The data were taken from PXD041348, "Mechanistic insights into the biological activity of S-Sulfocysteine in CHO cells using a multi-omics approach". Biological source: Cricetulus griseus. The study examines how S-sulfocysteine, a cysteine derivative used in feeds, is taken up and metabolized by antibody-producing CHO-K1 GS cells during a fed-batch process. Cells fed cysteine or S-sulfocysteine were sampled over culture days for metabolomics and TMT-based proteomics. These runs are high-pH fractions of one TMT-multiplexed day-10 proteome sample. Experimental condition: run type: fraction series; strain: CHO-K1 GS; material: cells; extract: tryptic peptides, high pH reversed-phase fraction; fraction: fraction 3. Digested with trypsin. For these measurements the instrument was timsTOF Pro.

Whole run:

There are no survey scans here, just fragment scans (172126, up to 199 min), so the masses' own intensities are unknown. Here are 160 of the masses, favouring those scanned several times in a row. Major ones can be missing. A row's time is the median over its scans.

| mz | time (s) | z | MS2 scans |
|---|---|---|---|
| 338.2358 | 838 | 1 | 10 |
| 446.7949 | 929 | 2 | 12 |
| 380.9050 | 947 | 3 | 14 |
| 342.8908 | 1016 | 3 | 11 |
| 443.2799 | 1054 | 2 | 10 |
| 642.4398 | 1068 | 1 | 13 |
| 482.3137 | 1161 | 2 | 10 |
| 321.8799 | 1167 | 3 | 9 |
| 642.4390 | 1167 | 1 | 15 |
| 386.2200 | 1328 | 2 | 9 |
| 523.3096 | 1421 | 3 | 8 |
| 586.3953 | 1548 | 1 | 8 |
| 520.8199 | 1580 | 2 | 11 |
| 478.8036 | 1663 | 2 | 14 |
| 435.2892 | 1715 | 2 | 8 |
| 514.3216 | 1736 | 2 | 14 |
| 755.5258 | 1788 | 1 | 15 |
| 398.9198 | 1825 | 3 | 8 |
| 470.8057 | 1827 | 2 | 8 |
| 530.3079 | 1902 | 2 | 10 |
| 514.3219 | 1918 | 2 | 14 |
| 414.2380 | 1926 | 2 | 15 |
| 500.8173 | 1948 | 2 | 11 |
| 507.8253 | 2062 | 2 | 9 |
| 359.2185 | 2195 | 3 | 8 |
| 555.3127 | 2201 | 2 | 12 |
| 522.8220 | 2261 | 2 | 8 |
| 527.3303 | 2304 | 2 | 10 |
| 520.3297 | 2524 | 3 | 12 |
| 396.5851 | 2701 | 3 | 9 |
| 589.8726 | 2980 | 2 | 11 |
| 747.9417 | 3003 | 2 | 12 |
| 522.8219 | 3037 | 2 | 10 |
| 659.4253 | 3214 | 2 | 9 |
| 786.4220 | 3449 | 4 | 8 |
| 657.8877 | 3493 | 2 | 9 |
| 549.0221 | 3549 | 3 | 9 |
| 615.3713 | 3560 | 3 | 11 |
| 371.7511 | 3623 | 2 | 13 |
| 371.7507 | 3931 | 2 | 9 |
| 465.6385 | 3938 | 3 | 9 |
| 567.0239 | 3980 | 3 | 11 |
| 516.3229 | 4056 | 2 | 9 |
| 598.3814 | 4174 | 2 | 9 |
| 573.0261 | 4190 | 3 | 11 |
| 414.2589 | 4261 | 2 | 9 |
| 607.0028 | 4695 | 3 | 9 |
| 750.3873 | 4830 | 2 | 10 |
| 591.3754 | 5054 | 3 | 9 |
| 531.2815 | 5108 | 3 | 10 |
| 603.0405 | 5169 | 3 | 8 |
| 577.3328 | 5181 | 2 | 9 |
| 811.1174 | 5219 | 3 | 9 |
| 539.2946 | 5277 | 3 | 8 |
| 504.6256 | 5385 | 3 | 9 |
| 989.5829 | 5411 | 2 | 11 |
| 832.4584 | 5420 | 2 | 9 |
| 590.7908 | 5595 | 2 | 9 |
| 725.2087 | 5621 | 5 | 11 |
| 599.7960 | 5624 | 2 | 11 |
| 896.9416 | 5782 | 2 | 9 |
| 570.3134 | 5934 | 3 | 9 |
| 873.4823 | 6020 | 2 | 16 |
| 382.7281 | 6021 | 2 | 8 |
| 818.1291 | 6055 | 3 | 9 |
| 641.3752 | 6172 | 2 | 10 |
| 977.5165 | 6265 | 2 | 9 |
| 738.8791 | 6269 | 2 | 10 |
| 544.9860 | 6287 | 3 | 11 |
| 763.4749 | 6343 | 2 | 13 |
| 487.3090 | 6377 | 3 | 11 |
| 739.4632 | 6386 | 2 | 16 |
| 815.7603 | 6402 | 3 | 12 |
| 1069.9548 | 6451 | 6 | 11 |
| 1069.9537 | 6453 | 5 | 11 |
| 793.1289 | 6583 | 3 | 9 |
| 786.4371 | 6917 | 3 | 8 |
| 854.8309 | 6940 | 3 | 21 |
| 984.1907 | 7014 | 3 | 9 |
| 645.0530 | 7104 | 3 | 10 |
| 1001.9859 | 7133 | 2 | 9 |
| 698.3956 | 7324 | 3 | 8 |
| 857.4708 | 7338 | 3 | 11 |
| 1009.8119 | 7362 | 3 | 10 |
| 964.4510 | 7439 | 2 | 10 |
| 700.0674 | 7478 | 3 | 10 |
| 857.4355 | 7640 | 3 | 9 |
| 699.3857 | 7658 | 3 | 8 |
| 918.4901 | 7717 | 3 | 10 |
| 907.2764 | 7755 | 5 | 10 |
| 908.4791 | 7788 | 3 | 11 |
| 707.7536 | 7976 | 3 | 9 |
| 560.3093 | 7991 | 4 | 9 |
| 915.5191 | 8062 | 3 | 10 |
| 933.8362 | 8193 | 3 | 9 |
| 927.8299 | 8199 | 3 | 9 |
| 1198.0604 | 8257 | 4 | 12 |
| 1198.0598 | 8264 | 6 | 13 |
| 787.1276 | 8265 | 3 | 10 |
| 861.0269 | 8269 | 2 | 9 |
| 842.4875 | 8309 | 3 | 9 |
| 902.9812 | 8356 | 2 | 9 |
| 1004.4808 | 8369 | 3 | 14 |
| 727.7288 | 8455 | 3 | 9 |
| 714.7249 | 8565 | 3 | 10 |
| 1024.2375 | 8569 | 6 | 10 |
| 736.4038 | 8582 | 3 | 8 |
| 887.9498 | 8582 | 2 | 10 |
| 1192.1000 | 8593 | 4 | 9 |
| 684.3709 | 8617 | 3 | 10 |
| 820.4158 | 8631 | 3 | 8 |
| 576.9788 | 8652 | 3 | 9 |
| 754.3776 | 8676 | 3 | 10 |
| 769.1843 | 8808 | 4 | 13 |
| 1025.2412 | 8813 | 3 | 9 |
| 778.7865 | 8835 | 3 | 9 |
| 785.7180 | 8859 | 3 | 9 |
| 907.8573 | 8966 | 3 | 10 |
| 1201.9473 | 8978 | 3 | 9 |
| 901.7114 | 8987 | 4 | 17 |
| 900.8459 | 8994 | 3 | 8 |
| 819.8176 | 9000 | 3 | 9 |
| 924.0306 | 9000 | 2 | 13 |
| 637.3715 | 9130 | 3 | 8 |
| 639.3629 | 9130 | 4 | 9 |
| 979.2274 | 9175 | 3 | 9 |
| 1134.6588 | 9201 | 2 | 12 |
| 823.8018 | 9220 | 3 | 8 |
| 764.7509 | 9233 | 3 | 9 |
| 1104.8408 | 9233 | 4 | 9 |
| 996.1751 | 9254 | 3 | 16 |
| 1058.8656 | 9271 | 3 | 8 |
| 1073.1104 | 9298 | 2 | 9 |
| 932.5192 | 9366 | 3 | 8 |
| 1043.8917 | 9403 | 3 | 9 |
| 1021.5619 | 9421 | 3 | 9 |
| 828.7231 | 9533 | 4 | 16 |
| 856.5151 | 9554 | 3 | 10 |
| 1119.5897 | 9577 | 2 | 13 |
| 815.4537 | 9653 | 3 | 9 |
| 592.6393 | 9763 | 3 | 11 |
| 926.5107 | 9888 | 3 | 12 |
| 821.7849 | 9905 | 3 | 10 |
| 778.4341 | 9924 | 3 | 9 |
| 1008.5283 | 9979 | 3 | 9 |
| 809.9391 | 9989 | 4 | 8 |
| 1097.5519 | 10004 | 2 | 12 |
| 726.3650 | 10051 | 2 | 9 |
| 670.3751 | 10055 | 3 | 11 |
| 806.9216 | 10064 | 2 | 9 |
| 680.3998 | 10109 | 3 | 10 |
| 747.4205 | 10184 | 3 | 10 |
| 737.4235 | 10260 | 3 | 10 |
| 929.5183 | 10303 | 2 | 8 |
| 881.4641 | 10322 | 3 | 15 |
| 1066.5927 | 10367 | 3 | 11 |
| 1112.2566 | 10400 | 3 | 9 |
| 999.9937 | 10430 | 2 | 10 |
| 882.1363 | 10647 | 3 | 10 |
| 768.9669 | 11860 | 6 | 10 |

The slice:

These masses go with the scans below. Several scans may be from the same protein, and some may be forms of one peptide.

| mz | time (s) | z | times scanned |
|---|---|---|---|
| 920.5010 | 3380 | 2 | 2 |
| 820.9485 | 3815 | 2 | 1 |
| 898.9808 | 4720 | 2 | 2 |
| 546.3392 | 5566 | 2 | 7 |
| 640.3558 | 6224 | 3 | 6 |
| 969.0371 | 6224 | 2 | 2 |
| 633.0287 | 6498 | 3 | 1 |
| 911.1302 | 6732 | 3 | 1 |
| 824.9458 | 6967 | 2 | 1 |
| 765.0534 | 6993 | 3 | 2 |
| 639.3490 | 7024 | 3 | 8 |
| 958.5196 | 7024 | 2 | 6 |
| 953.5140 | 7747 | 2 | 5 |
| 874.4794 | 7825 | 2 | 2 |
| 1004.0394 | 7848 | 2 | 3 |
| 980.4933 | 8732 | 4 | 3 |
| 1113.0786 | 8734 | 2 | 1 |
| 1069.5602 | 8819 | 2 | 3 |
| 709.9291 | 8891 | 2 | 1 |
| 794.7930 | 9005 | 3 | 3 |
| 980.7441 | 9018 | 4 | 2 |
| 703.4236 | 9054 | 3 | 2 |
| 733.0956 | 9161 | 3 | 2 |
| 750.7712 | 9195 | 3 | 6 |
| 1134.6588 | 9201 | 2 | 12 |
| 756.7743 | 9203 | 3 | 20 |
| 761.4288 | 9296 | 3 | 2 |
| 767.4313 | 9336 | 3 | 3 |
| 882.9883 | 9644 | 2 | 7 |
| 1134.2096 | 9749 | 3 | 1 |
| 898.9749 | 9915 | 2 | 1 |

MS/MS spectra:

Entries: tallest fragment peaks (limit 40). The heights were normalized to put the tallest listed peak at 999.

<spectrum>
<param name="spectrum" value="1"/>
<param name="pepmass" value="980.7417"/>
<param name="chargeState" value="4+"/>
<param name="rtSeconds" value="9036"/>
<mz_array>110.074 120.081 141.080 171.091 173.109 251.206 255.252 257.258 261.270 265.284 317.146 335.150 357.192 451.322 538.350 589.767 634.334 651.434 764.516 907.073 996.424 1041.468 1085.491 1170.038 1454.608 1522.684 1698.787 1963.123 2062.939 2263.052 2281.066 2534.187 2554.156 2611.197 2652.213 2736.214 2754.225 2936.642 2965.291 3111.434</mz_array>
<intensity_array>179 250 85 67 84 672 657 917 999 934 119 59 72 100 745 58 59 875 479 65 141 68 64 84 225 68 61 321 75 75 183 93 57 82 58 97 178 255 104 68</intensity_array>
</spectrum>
Peaks accounted for: 451.322: y(1) | 538.350: y(2) | 651.434: y(3) | 764.516: y(4) | 634.334: b(3) | 996.424: b(6) | 1454.608: b(10) | 2281.066: b(17) | 2754.225: b(24) | 2062.939: b(15)-H2O | 2263.052: b(17)-H2O | 2736.214: b(24)-H2O | 120.081: immonium F
Possible identities:
* [TMTpro]-EAESC[Carbamidomethyl]DC[Carbamidomethyl]LQGFQLTHSLGGGTGSGMGTLLISK[TMTpro] | strong, 90%
Protein: Tubulin beta-5 chain (TUBB5, P69893)

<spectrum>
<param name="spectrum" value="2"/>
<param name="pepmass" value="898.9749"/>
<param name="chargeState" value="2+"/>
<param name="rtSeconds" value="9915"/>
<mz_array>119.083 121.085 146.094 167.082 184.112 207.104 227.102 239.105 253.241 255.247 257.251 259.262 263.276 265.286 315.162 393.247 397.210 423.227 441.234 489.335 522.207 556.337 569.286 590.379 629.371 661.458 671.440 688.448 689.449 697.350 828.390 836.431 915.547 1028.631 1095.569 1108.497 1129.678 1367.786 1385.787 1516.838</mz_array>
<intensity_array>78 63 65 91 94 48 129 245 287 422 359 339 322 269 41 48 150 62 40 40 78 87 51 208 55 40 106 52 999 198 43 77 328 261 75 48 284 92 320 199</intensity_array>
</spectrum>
Peaks accounted for: 1108.497: y(9) | 489.335: b(2) | 590.379: b(3) | 689.449: b(4) | 915.547: b(6) | 1028.631: b(7) | 1129.678: b(8) | 1385.787: b(10) | 1516.838: b(11) | 671.440: b(4)-H2O | 1367.786: b(10)-H2O | 661.458: a(4) | 227.102: int. PE | 441.234: int. PELT | 697.350: int. PELTQQ
Possible identities:
* [TMTpro]-ALTVPELTQQMFD | very strong, 99%
Protein: a variant or close relative of Tubulin beta-5 chain (TUBB5, P69893)

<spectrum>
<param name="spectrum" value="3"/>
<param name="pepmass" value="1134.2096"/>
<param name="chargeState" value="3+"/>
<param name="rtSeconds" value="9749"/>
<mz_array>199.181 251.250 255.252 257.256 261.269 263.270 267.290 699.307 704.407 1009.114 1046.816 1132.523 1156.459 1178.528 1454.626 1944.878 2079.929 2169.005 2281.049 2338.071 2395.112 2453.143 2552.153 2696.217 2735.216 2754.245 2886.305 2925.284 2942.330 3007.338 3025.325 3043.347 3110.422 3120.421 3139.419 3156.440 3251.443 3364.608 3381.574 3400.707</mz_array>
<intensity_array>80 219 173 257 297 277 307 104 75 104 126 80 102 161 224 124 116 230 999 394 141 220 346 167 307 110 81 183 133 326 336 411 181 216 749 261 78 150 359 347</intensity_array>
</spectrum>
Compared with scan 1, this peptide measures about 519.33 Da lighter. The peaks in common include scan 1's b(10), b(17) and b(24).
Peaks accounted for: 704.407: y(7) | 1156.459: b(7) | 1454.626: b(10) | 2281.049: b(17) | 2338.071: b(18) | 2395.112: b(19) | 2754.245: b(24) | 2942.330: b(26) | 3043.347: b(27) | 3156.440: b(28) | 1132.523: b(17)-NH3++ | 2925.284: b(26)-NH3 | 3025.325: b(27)-H2O | 3139.419: b(28)-NH3
Possible identities:
* [TMTpro]-EAESC[Carbamidomethyl]DC[Carbamidomethyl]LQGFQLTHSLGGGTGSGMGTLLI | strong, 85%
* another sequence or form | very weak, 15%
Protein: Tubulin beta-5 chain (TUBB5, P69893)

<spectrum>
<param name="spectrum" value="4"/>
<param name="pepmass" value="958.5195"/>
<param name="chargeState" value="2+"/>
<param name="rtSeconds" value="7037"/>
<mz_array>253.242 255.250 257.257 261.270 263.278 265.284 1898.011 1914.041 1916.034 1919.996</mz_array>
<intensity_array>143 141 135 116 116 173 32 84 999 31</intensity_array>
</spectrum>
Peaks accounted for: 1916.034: prec
Possible identities:
* [TMTpro]-PELTQQMFDAK[TMTpro] | weak, 60%
* another sequence or form | weak, 40%
Protein: a variant or close relative of Tubulin beta-5 chain (TUBB5, P69893), if the peptide is right

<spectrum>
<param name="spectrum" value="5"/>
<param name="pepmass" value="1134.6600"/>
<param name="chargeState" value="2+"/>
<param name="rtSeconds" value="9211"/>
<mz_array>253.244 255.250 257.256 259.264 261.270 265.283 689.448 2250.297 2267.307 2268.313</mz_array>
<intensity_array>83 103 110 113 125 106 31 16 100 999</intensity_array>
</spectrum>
Peaks accounted for: 689.448: b(4) | 2268.313: prec
Possible identities:
* [TMTpro]-ALTVPELTQQVFDAK[TMTpro] | weak, 60%
* another sequence or form | weak, 40%
Protein: Tubulin beta-5 chain (TUBB5, P69893), if the peptide is right

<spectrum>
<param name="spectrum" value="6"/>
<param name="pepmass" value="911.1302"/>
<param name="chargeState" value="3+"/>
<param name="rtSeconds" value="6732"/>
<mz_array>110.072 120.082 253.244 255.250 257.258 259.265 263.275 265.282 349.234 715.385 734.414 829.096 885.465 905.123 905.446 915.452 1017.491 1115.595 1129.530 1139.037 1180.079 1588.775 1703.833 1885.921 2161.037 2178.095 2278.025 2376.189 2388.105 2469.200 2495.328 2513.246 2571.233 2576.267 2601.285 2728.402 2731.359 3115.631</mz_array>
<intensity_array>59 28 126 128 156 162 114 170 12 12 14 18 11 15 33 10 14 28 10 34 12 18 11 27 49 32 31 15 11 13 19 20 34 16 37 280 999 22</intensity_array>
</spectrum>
Peaks accounted for: 1588.775: b(8) | 915.452: b(10)++ | 1017.491: b(12)++ | 2376.189: b(15) | 2513.246: b(16) | 1180.079: b(15)-NH3++ | 905.123: prec-H2O+++ | 905.446: prec-NH3+++ | 2731.359: prec | 110.072: immonium H | 120.082: immonium F
Possible identities:
* [TMTpro]-K[TMTpro]EAESC[Carbamidomethyl]DC[Carbamidomethyl]LQGFQLTHSL | moderate, 65%
* another sequence or form | very weak, 35%
Protein: Tubulin beta-5 chain (TUBB5, P69893), if the peptide is right

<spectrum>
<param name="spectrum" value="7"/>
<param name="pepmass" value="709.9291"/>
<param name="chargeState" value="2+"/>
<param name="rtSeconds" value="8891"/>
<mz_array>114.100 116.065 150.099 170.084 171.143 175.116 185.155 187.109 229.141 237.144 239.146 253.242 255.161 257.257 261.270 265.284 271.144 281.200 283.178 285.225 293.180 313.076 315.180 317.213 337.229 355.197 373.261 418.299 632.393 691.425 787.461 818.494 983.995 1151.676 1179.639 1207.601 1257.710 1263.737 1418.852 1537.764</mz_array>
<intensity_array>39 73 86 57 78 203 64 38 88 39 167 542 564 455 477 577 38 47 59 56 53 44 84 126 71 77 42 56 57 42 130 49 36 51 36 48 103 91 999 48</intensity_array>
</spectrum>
Peaks accounted for: 175.116: y(1) | 373.261: y(3) | 787.461: y(7) | 418.299: b(1) | 632.393: b(3) | 818.494: b(5) | 1418.852: prec
Possible identities:
* [TMTpro]-LVDSVLDVVR | moderate, 65%
* another sequence or form | very weak, 35%
Protein: Tubulin beta-5 chain (TUBB5, P69893), if the peptide is right

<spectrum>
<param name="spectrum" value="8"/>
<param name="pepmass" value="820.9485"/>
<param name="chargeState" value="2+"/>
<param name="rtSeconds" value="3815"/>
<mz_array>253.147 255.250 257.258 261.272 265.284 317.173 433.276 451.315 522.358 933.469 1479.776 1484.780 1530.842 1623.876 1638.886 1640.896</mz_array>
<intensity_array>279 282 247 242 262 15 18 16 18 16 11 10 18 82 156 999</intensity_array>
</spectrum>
Peaks accounted for: 451.315: y(1) | 522.358: y(2) | 433.276: b(1) | 933.469: b(7) | 1640.896: prec
Possible identities:
* [TMTpro]-QSGAGNNWAK[TMTpro] | strong, 90%
Protein: Tubulin beta-5 chain (TUBB5, P69893)

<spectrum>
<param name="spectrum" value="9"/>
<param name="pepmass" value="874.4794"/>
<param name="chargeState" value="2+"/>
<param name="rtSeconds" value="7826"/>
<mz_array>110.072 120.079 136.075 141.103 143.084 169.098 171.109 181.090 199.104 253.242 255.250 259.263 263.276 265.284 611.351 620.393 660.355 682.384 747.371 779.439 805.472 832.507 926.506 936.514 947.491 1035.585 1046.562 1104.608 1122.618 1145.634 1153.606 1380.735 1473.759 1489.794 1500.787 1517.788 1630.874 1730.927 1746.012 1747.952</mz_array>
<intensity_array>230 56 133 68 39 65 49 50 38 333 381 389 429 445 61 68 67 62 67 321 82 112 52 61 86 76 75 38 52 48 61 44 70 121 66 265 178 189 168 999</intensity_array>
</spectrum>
Peaks accounted for: 620.393: b(3) | 1153.606: b(8) | 1380.735: b(10) | 1517.788: b(11) | 1630.874: b(12) | 1489.794: a(11) | 1747.952: prec | 110.072: immonium H | 136.075: immonium Y
Possible identities:
* [TMTpro]-LTTPTYGDLNHLV | weak, 50%
* another sequence or form | weak, 50%
Protein: Tubulin beta-5 chain (TUBB5, P69893), if the peptide is right

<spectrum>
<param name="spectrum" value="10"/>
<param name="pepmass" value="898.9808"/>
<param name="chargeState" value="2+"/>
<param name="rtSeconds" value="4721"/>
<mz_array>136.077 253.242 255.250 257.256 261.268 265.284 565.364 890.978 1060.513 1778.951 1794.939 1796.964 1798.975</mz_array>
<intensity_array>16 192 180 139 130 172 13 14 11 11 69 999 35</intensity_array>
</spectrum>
Peaks accounted for: 565.364: y(3) | 1060.513: b(6) | 1796.964: prec | 136.077: immonium Y
Possible identities:
* [TMTpro]-SVYYNEATGGK[TMTpro] | weak, 60%
* another sequence or form | weak, 40%
Protein: Tubulin beta-5 chain (TUBB5, P69893), if the peptide is right

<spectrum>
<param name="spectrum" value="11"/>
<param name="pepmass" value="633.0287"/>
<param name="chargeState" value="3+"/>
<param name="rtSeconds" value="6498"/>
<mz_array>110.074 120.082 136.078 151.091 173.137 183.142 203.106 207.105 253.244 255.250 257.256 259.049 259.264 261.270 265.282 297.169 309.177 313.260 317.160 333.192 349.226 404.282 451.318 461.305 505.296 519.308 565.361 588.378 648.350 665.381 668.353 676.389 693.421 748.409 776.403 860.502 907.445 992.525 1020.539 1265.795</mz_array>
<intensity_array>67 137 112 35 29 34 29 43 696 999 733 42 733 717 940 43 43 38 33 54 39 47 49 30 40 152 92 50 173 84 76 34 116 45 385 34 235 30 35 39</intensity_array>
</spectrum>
Peaks accounted for: 451.318: y(1) | 565.361: y(2) | 693.421: y(3) | 404.282: b(1) | 519.308: b(2) | 648.350: b(3) | 776.403: b(4) | 907.445: b(5) | 1020.539: b(6) | 676.389: y(3)-NH3 | 748.409: a(4)
Possible identities:
* [TMTpro]-VDEQMLAIQNK[TMTpro] | very strong, 99%
Protein: a variant or close relative of Tubulin beta-5 chain (TUBB5, P69893)

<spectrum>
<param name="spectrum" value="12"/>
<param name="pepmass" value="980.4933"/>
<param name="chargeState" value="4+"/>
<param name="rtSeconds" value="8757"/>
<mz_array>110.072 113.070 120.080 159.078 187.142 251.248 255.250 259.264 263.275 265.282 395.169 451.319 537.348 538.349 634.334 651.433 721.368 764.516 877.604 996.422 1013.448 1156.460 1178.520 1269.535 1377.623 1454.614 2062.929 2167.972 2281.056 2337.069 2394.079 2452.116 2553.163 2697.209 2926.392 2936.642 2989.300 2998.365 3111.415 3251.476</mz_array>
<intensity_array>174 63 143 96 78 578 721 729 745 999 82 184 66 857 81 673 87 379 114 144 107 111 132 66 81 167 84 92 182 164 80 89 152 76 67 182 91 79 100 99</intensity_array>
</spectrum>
Peaks accounted for: -
Possible identities: no peptide assigned

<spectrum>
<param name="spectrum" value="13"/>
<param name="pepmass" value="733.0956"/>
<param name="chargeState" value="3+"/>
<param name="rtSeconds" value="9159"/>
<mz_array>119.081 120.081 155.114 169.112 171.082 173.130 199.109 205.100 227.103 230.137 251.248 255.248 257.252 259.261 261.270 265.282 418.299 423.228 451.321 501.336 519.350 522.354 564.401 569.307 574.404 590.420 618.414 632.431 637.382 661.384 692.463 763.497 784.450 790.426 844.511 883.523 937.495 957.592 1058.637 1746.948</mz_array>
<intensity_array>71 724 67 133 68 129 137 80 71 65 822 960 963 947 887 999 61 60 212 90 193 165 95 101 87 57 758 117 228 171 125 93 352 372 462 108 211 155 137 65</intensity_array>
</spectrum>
Peaks accounted for: 451.321: y(1) | 522.354: y(2) | 637.382: y(3) | 784.450: y(4) | 883.523: y(5) | 790.426: y(11)++ | 418.299: b(1) | 519.350: b(2) | 618.414: b(3) | 844.511: b(5) | 957.592: b(6) | 1058.637: b(7) | 1746.948: b(13) | 501.336: b(2)-H2O | 590.420: a(3) | 120.081: immonium F
Possible identities:
* [TMTpro]-LTVPELTQQVFDAK[TMTpro] | very strong, 99%
Protein: Tubulin beta-5 chain (TUBB5, P69893)

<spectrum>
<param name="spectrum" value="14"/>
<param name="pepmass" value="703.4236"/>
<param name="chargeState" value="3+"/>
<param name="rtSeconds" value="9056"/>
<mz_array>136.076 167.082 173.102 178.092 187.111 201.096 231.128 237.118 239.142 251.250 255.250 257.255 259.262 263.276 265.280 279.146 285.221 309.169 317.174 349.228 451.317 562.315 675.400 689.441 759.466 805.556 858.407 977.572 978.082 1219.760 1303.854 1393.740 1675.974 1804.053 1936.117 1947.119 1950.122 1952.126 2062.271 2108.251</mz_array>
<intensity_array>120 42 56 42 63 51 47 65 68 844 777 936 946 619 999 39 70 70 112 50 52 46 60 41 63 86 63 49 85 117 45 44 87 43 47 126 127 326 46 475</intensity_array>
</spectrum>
Peaks accounted for: 451.317: y(1) | 805.556: y(4) | 1219.760: y(8) | 1675.974: y(12) | 562.315: b(3) | 675.400: b(4) | 2108.251: prec
Possible identities:
* [TMTpro]-GAELVDSVLDVVRK[TMTpro] | moderate, 70%
* another sequence or form | very weak, 30%
Protein: Tubulin beta-5 chain (TUBB5, P69893), if the peptide is right

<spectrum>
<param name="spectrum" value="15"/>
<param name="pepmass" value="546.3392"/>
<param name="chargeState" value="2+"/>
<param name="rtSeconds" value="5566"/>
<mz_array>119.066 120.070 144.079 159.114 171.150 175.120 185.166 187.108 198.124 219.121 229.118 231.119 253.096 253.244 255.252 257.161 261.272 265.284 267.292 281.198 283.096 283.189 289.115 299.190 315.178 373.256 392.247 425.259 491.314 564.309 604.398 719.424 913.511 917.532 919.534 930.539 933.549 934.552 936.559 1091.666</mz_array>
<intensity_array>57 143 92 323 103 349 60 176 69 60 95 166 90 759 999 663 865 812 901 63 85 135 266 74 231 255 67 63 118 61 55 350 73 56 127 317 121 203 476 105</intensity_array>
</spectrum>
Peaks accounted for: 175.120: y(1) | 373.256: y(3) | 392.247: b(1) | 491.314: b(2) | 604.398: b(3) | 719.424: b(4) | 257.161: y(2)-NH3
Possible identities:
* [TMTpro]-SVLDVVR | strong, 95%
Protein: Tubulin beta-5 chain (TUBB5, P69893)

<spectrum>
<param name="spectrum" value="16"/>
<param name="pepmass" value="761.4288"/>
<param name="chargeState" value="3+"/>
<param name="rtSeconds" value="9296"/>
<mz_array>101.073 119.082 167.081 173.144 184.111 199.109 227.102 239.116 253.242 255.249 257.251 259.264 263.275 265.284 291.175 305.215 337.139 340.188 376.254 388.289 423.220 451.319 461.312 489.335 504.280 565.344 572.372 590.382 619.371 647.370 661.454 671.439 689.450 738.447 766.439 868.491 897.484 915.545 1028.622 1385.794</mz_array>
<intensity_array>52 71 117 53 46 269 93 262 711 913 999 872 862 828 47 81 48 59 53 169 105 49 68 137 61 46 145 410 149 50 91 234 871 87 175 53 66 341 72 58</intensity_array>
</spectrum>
Against scan 2, this peptide measures about 485.33 Da heavier. Shared peaks include that scan's b(2), b(3), b(4), b(6), b(7) and b(10).
Peaks accounted for: 451.319: y(1) | 619.371: y(3) | 766.439: y(4) | 897.484: y(5) | 376.254: b(1) | 489.335: b(2) | 590.382: b(3) | 689.450: b(4) | 915.545: b(6) | 1028.622: b(7) | 1385.794: b(10) | 572.372: b(3)-H2O | 671.439: b(4)-H2O | 661.454: a(4) | 340.188: int. PEL | 305.215: intact tag
Possible identities:
* [TMTpro]-ALTVPELTQQMFD[Dehydrated]AK[TMTpro] | strong, 90%
Protein: a variant or close relative of Tubulin beta-5 chain (TUBB5, P69893)

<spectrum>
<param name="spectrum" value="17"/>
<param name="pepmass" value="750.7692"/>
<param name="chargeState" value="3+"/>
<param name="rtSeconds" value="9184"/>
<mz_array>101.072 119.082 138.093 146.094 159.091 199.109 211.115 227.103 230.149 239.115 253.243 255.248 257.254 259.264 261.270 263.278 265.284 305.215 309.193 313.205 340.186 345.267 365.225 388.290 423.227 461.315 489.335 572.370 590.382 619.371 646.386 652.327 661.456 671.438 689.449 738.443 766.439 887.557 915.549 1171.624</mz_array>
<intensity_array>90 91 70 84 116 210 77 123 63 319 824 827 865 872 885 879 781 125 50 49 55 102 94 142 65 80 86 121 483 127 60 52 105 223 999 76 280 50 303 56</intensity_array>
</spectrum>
Peaks accounted for: 619.371: y(3) | 766.439: y(4) | 489.335: b(2) | 590.382: b(3) | 689.449: b(4) | 915.549: b(6) | 572.370: b(3)-H2O | 671.438: b(4)-H2O | 661.456: a(4) | 340.186: int. PEL | 101.072: immonium Q | 305.215: intact tag
Possible identities:
* [TMTpro]-ALTVPELTQQVFD[Dehydrated]AK[TMTpro] | weak, 40%
* another sequence or form | weak, 60%
Protein: Tubulin beta-5 chain (TUBB5, P69893), if the peptide is right

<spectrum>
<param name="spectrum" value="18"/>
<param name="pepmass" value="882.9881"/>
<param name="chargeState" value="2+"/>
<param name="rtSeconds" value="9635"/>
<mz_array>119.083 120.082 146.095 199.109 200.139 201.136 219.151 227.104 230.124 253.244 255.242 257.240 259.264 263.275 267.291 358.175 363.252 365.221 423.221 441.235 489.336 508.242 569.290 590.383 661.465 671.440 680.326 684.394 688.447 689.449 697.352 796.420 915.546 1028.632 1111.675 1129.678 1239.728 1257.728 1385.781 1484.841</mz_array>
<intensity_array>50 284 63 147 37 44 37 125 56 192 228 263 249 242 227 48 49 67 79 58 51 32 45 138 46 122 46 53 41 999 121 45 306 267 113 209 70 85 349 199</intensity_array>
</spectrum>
Peaks accounted for: 508.242: y(4) | 489.336: b(2) | 590.383: b(3) | 689.449: b(4) | 915.546: b(6) | 1028.632: b(7) | 1129.678: b(8) | 1257.728: b(9) | 1385.781: b(10) | 1484.841: b(11) | 671.440: b(4)-H2O | 1111.675: b(8)-H2O | 1239.728: b(9)-H2O | 199.109: int. PE-CO | 227.104: int. PE | 441.235: int. PELT | 569.290: int. PELTQ | 697.352: int. PELTQQ | 120.082: immonium F
Possible identities:
* [TMTpro]-ALTVPELTQQVFD | very strong, 99%
Protein: Tubulin beta-5 chain (TUBB5, P69893)

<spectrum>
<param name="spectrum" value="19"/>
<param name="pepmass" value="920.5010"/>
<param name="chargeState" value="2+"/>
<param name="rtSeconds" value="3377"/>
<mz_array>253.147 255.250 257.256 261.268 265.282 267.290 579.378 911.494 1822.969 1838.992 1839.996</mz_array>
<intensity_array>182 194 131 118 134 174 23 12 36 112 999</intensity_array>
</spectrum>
Peaks accounted for: 579.378: y(3) | 911.494: prec-H2O++ | 1839.996: prec
Possible identities:
* [TMTpro]-QAGQC[Carbamidomethyl]GNQIGAK[TMTpro] | weak, 60%
* another sequence or form | weak, 40%
Protein: Tubulin beta-5 chain (TUBB5, P69893), if the peptide is right

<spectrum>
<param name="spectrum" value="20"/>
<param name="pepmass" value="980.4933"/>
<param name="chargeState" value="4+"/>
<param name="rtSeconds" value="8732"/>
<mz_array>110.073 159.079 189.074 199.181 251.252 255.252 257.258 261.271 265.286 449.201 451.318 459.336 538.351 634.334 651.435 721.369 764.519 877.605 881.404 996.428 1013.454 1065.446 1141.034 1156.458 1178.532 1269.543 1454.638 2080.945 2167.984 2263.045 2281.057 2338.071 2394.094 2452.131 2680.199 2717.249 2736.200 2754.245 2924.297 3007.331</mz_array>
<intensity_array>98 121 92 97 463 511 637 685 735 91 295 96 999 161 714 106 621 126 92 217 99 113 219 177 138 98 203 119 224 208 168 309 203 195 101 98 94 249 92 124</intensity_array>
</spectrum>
Peaks accounted for: -
Possible identities: no reliable match

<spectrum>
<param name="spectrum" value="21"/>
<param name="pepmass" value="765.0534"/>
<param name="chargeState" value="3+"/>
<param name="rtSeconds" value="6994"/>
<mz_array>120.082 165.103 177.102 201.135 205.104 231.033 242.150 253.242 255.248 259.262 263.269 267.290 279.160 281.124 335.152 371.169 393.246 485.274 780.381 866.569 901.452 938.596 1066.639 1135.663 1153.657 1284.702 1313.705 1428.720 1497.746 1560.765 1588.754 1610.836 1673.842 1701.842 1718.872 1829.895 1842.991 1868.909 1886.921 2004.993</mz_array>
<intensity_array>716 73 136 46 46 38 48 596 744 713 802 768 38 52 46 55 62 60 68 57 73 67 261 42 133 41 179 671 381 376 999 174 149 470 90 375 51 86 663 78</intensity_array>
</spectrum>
Peaks accounted for: 866.569: b(2) | 1066.639: b(4) | 1153.657: b(5) | 1313.705: b(6) | 1428.720: b(7) | 1588.754: b(8) | 1701.842: b(9) | 1829.895: b(10) | 1886.921: b(11) | 242.150: y(2)-H2O | 1135.663: b(5)-H2O | 1868.909: b(11)-H2O | 1560.765: a(8) | 1673.842: a(9) | 120.082: immonium F
Possible identities:
* [TMTpro]-K[TMTpro]EAESC[Carbamidomethyl]DC[Carbamidomethyl]LQGFQL | very strong, 99%
Protein: Tubulin beta-5 chain (TUBB5, P69893)

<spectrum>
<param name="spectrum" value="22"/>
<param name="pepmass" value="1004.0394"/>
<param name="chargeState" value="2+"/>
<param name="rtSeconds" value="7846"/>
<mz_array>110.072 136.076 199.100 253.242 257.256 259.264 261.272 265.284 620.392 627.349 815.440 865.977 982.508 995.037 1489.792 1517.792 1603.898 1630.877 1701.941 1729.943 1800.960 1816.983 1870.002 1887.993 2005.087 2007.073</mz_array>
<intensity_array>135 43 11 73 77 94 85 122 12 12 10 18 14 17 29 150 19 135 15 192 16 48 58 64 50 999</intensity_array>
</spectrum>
Peaks accounted for: 627.349: y(6) | 620.392: b(3) | 1517.792: b(11) | 1630.877: b(12) | 1729.943: b(13) | 1816.983: b(14) | 1887.993: b(15) | 1870.002: b(15)-H2O | 1489.792: a(11) | 1701.941: a(13) | 995.037: prec-H2O++ | 2007.073: prec | 110.072: immonium H | 136.076: immonium Y
Possible identities:
* [TMTpro]-LTTPTYGDLNHLVSAT | strong, 90%
Protein: Tubulin beta-5 chain (TUBB5, P69893)

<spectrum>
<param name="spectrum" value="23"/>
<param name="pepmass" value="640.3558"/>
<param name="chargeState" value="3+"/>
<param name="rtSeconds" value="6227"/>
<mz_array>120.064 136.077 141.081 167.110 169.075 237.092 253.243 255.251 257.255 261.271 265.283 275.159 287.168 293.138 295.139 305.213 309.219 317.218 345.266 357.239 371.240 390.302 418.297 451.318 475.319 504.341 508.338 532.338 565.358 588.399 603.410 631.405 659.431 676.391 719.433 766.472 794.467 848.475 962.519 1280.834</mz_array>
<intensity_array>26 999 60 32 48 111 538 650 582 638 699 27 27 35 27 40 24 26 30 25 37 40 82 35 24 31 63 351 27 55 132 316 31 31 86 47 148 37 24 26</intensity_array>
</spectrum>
Peaks accounted for: 451.318: y(1) | 508.338: y(2) | 565.358: y(3) | 719.433: y(5) | 848.475: y(6) | 962.519: y(7) | 418.297: b(1) | 532.338: b(2) | 631.405: b(3) | 794.467: b(4) | 390.302: a(1) | 504.341: a(2) | 603.410: a(3) | 766.472: a(4) | 136.077: immonium Y | 305.213: intact tag
Possible identities:
* [TMTpro]-INVYYNEAT[Dehydrated]GGK[TMTpro] | moderate, 80%
* [TMTpro]-INVYYNE[Dehydrated]ATGGK[TMTpro] | very weak, 5%
Protein: a variant or close relative of Tubulin beta-5 chain (TUBB5, P69893)

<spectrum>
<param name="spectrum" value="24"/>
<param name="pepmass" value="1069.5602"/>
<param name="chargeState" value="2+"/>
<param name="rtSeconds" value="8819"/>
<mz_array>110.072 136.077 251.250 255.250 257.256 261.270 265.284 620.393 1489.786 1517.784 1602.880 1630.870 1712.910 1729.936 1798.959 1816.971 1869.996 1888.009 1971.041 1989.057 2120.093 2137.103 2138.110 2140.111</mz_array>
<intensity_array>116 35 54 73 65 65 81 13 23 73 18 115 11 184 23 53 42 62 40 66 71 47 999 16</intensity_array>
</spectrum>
Against scan 22, the neutral mass is about 131.04 Da heavier. Shared peaks include that scan's b(3), b(11), b(12), b(13), b(14) and b(15).
Peaks accounted for: 620.393: b(3) | 1517.784: b(11) | 1630.870: b(12) | 1729.936: b(13) | 1816.971: b(14) | 1888.009: b(15) | 1989.057: b(16) | 1712.910: b(13)-NH3 | 1798.959: b(14)-H2O | 1869.996: b(15)-H2O | 1971.041: b(16)-H2O | 1489.786: a(11) | 1602.880: a(12) | 2138.110: prec | 110.072: immonium H | 136.077: immonium Y
Possible identities:
* [TMTpro]-LTTPTYGDLNHLVSATM | strong, 90%
Protein: Tubulin beta-5 chain (TUBB5, P69893)

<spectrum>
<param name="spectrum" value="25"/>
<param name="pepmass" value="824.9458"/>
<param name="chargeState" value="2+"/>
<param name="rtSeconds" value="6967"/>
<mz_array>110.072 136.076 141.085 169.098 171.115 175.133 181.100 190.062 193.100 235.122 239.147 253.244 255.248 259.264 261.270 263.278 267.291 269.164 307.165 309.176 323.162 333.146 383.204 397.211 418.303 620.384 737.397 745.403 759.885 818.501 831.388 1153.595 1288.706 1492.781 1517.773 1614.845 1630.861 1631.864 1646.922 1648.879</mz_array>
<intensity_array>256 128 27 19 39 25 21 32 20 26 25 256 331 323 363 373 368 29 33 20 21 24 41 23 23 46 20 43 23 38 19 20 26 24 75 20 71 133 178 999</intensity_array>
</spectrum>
Relative to scan 22, this peptide measures about 358.19 Da lighter. Recurring here: that scan's b(3) and b(11). Moved by the same mass: that scan's y(6) to 269.164 (y(2) here).
Peaks accounted for: 269.164: y(2) | 383.204: y(3) | 831.388: y(7) | 418.303: b(1) | 620.384: b(3) | 818.501: b(5) | 1153.595: b(8) | 1517.773: b(11) | 1648.879: prec | 110.072: immonium H | 136.076: immonium Y
Possible identities:
* [TMTpro]-LTTPTYGDLNHL | moderate, 75%
* another sequence or form | very weak, 25%
Protein: Tubulin beta-5 chain (TUBB5, P69893), if the peptide is right

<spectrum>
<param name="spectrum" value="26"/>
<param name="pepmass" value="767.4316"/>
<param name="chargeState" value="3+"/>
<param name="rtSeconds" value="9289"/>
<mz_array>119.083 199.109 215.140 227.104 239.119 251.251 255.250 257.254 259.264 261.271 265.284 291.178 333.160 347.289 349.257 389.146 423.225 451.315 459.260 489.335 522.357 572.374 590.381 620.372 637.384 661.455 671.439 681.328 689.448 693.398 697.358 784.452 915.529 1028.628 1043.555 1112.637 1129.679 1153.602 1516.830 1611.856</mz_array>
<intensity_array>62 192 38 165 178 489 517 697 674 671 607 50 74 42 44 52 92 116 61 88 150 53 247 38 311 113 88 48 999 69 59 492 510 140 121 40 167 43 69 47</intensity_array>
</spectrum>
Against scan 16, the neutral mass is about 18.01 Da heavier. Recurring here: scan 16's b(2), b(3), b(4), b(7) and y(1). Shifted by that mass: that scan's y(3) to 637.384, y(4) to 784.452.
Peaks accounted for: 451.315: y(1) | 522.357: y(2) | 637.384: y(3) | 784.452: y(4) | 1043.555: y(6) | 1611.856: y(11) | 489.335: b(2) | 590.381: b(3) | 689.448: b(4) | 1028.628: b(7) | 1129.679: b(8) | 1516.830: b(11) | 1153.602: y(7)-H2O | 572.374: b(3)-H2O | 671.439: b(4)-H2O | 661.455: a(4) | 199.109: int. PE-CO | 215.140: int. LT | 227.104: int. PE
Possible identities:
* [TMTpro]-ALTVPELTQQMFDAK[TMTpro] | very strong, 99%
Protein: a variant or close relative of Tubulin beta-5 chain (TUBB5, P69893)

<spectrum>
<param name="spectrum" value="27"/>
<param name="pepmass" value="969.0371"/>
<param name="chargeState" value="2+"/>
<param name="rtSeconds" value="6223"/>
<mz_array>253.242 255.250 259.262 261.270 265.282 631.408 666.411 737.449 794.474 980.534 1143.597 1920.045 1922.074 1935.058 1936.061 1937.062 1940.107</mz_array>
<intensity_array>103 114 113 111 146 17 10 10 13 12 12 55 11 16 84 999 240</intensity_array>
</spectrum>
Peaks accounted for: 666.411: y(4) | 737.449: y(5) | 980.534: y(7) | 1143.597: y(8) | 631.408: b(3) | 794.474: b(4) | 1937.062: prec
Possible identities:
* [TMTpro]-INVYYNEATGGK[TMTpro] | strong, 90%
Protein: a variant or close relative of Tubulin beta-5 chain (TUBB5, P69893)

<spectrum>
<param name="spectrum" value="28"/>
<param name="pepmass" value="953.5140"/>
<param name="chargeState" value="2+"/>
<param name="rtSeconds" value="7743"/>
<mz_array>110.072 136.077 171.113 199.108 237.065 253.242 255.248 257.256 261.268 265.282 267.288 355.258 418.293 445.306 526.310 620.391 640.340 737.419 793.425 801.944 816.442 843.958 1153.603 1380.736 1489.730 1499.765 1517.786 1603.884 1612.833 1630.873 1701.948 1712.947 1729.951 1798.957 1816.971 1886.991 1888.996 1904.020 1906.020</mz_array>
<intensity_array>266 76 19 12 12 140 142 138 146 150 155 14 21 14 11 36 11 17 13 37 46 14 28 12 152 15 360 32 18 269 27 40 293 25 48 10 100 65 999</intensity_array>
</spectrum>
Compared with scan 22, the neutral mass is about 101.05 Da lighter. Shared peaks include that scan's b(3), b(11), b(12), b(13) and b(14).
Peaks accounted for: 640.340: y(6) | 418.293: b(1) | 620.391: b(3) | 1153.603: b(8) | 1380.736: b(10) | 1517.786: b(11) | 1630.873: b(12) | 1729.951: b(13) | 1816.971: b(14) | 1499.765: b(11)-H2O | 1798.957: b(14)-H2O | 1701.948: a(13) | 1906.020: prec | 110.072: immonium H | 136.077: immonium Y
Possible identities:
* [TMTpro]-LTTPTYGDLNHLVSA | very strong, 99%
Protein: Tubulin beta-5 chain (TUBB5, P69893)

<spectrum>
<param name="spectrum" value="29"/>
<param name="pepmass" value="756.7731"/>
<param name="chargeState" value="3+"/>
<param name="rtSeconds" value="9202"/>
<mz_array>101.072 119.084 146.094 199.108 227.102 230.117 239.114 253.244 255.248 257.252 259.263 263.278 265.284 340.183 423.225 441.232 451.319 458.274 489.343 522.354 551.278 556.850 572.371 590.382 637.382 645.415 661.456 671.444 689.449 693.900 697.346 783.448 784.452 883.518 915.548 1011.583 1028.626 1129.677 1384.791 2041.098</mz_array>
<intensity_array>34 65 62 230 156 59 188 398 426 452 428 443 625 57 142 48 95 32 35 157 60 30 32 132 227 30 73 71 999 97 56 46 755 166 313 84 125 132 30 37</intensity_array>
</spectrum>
Compared with scan 13, this peptide measures about 71.03 Da heavier. Recurring here: scan 13's y(1), y(2), y(3), y(4) and y(5). Shifted by that mass: that scan's b(2) to 590.382 (b(3) here), b(3) to 689.449 (b(4) here), b(5) to 915.548 (b(6) here), b(6) to 1028.626 (b(7) here), b(7) to 1129.677 (b(8) here).
Peaks accounted for: 451.319: y(1) | 522.354: y(2) | 637.382: y(3) | 784.452: y(4) | 883.518: y(5) | 1011.583: y(6) | 590.382: b(3) | 689.449: b(4) | 915.548: b(6) | 1028.626: b(7) | 1129.677: b(8) | 572.371: b(3)-H2O | 671.444: b(4)-H2O | 661.456: a(4) | 199.108: int. PE-CO | 227.102: int. PE | 340.183: int. PEL | 441.232: int. PELT | 697.346: int. PELTQQ | 101.072: immonium Q
Possible identities:
* [TMTpro]-ALTVPELTQQVFDAK[TMTpro] | very strong, 99%
Protein: Tubulin beta-5 chain (TUBB5, P69893)

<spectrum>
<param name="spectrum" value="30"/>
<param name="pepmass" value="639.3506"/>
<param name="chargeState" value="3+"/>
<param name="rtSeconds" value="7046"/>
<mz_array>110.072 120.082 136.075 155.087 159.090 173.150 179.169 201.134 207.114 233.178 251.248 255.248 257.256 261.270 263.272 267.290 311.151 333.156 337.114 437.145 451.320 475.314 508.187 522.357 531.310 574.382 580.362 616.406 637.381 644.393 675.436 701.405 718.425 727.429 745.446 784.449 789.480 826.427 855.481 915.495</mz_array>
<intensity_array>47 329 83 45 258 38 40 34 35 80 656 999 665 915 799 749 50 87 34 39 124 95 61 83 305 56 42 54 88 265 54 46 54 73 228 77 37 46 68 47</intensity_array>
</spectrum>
Against scan 26, this peptide measures about 384.24 Da lighter. Shared peaks include scan 26's y(1), y(2), y(3) and y(4). Moved by the same mass: that scan's b(7) to 644.393 (b(3) here), b(8) to 745.446 (b(4) here).
Peaks accounted for: 451.320: y(1) | 522.357: y(2) | 637.381: y(3) | 784.449: y(4) | 915.495: y(5) | 531.310: b(2) | 644.393: b(3) | 745.446: b(4) | 727.429: b(4)-H2O | 855.481: b(5)-H2O | 616.406: a(3) | 120.082: immonium F
Possible identities:
* [TMTpro]-PELTQQMFDAK[TMTpro] | very strong, 99%
Protein: a variant or close relative of Tubulin beta-5 chain (TUBB5, P69893)

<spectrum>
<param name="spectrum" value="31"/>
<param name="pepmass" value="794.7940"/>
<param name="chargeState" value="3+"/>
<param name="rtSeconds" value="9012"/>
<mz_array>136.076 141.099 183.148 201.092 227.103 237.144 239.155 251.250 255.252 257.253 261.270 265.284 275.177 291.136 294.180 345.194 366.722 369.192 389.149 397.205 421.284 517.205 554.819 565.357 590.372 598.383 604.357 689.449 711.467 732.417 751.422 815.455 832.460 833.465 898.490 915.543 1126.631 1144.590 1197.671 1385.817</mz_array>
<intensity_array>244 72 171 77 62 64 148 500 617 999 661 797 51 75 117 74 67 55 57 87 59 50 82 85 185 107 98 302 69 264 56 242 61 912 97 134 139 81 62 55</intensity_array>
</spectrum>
Compared with scan 29, the neutral mass is about 114.06 Da heavier. Shared peaks include scan 29's b(3), b(4) and b(6).
Peaks accounted for: 565.357: y(2) | 751.422: y(4) | 898.490: y(5) | 590.372: b(3) | 689.449: b(4) | 915.543: b(6)
Possible identities:
* [TMTpro]-ALTVPELTQQVFDAK[TMTpro]N | strong, 85%
* another sequence or form | very weak, 15%
Protein: Tubulin beta-5 chain (TUBB5, P69893)

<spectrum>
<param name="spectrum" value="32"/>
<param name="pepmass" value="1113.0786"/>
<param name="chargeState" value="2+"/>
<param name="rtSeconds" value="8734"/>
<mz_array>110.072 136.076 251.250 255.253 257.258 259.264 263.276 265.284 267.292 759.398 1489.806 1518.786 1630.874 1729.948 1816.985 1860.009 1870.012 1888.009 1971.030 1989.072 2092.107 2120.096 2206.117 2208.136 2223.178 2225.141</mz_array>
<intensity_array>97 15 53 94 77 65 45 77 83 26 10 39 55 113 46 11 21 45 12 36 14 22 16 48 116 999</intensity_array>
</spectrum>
Relative to scan 24, this peptide measures about 87.04 Da heavier. Shared peaks include scan 24's b(12), b(13), b(14), b(15) and b(16).
Peaks accounted for: 759.398: b(11)++ | 1630.874: b(12) | 1729.948: b(13) | 1816.985: b(14) | 1888.009: b(15) | 1989.072: b(16) | 2120.096: b(17) | 1870.012: b(15)-H2O | 1971.030: b(16)-H2O | 1860.009: a(15) | 2092.107: a(17) | 2225.141: prec | 110.072: immonium H | 136.076: immonium Y
Possible identities:
* [TMTpro]-LTTPTYGDLNHLVSATMS | strong, 90%
Protein: Tubulin beta-5 chain (TUBB5, P69893)

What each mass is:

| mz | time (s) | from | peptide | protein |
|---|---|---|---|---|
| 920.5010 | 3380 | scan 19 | [TMTpro]-QAGQC[Carbamidomethyl]GNQIGAK[TMTpro] (uncertain) | TUBB5, if the peptide is right |
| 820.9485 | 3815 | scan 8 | [TMTpro]-QSGAGNNWAK[TMTpro] | TUBB5 |
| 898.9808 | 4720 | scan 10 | [TMTpro]-SVYYNEATGGK[TMTpro] (uncertain) | TUBB5, if the peptide is right |
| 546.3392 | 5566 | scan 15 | [TMTpro]-SVLDVVR | TUBB5 |
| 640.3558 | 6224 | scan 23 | [TMTpro]-INVYYNEAT[Dehydrated]GGK[TMTpro] (site uncertain) | a variant or close relative of TUBB5 |
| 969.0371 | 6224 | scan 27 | [TMTpro]-INVYYNEATGGK[TMTpro] | a variant or close relative of TUBB5 |
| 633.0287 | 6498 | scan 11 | [TMTpro]-VDEQMLAIQNK[TMTpro] | a variant or close relative of TUBB5 |
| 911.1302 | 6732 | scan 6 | [TMTpro]-K[TMTpro]EAESC[Carbamidomethyl]DC[Carbamidomethyl]LQGFQLTHSL (uncertain) | TUBB5, if the peptide is right |
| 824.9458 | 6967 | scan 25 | [TMTpro]-LTTPTYGDLNHL (uncertain) | TUBB5, if the peptide is right |
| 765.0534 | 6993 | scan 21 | [TMTpro]-K[TMTpro]EAESC[Carbamidomethyl]DC[Carbamidomethyl]LQGFQL | TUBB5 |
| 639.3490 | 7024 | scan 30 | [TMTpro]-PELTQQMFDAK[TMTpro] | a variant or close relative of TUBB5 |
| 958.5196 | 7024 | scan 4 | [TMTpro]-PELTQQMFDAK[TMTpro] (uncertain) | a variant or close relative of TUBB5, if the peptide is right |
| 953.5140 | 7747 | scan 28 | [TMTpro]-LTTPTYGDLNHLVSA | TUBB5 |
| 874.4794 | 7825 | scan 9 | [TMTpro]-LTTPTYGDLNHLV (uncertain) | TUBB5, if the peptide is right |
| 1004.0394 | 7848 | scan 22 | [TMTpro]-LTTPTYGDLNHLVSAT | TUBB5 |
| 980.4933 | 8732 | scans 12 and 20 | not assigned | - |
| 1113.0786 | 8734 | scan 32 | [TMTpro]-LTTPTYGDLNHLVSATMS | TUBB5 |
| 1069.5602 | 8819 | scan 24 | [TMTpro]-LTTPTYGDLNHLVSATM | TUBB5 |
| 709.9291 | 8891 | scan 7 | [TMTpro]-LVDSVLDVVR (uncertain) | TUBB5, if the peptide is right |
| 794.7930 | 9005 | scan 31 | [TMTpro]-ALTVPELTQQVFDAK[TMTpro]N | TUBB5 |
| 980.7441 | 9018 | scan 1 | [TMTpro]-EAESC[Carbamidomethyl]DC[Carbamidomethyl]LQGFQLTHSLGGGTGSGMGTLLISK[TMTpro] | TUBB5 |
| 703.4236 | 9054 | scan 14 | [TMTpro]-GAELVDSVLDVVRK[TMTpro] (uncertain) | TUBB5, if the peptide is right |
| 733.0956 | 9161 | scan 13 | [TMTpro]-LTVPELTQQVFDAK[TMTpro] | TUBB5 |
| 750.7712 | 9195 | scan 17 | [TMTpro]-ALTVPELTQQVFD[Dehydrated]AK[TMTpro] (only a guess) | TUBB5, if the peptide is right |
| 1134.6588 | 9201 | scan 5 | [TMTpro]-ALTVPELTQQVFDAK[TMTpro] (uncertain) | TUBB5, if the peptide is right |
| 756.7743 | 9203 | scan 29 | [TMTpro]-ALTVPELTQQVFDAK[TMTpro] | TUBB5 |
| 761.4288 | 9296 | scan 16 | [TMTpro]-ALTVPELTQQMFD[Dehydrated]AK[TMTpro] | a variant or close relative of TUBB5 |
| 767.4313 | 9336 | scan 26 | [TMTpro]-ALTVPELTQQMFDAK[TMTpro] | a variant or close relative of TUBB5 |
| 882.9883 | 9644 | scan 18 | [TMTpro]-ALTVPELTQQVFD | TUBB5 |
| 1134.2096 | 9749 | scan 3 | [TMTpro]-EAESC[Carbamidomethyl]DC[Carbamidomethyl]LQGFQLTHSLGGGTGSGMGTLLI | TUBB5 |
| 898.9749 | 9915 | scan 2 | [TMTpro]-ALTVPELTQQMFD | a variant or close relative of TUBB5 |

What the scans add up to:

- Scans 1, 2, 3, 8, 11, 13, 15, 16, 18, 21, 22, 23, 24, 26, 27, 28, 29, 30, 31 and 32: 18 peptides of Tubulin beta-5 chain (TUBB5, P69893) or of its close relatives. Scans 4, 5, 6, 7, 9, 10, 14, 17, 19 and 25 may belong here too.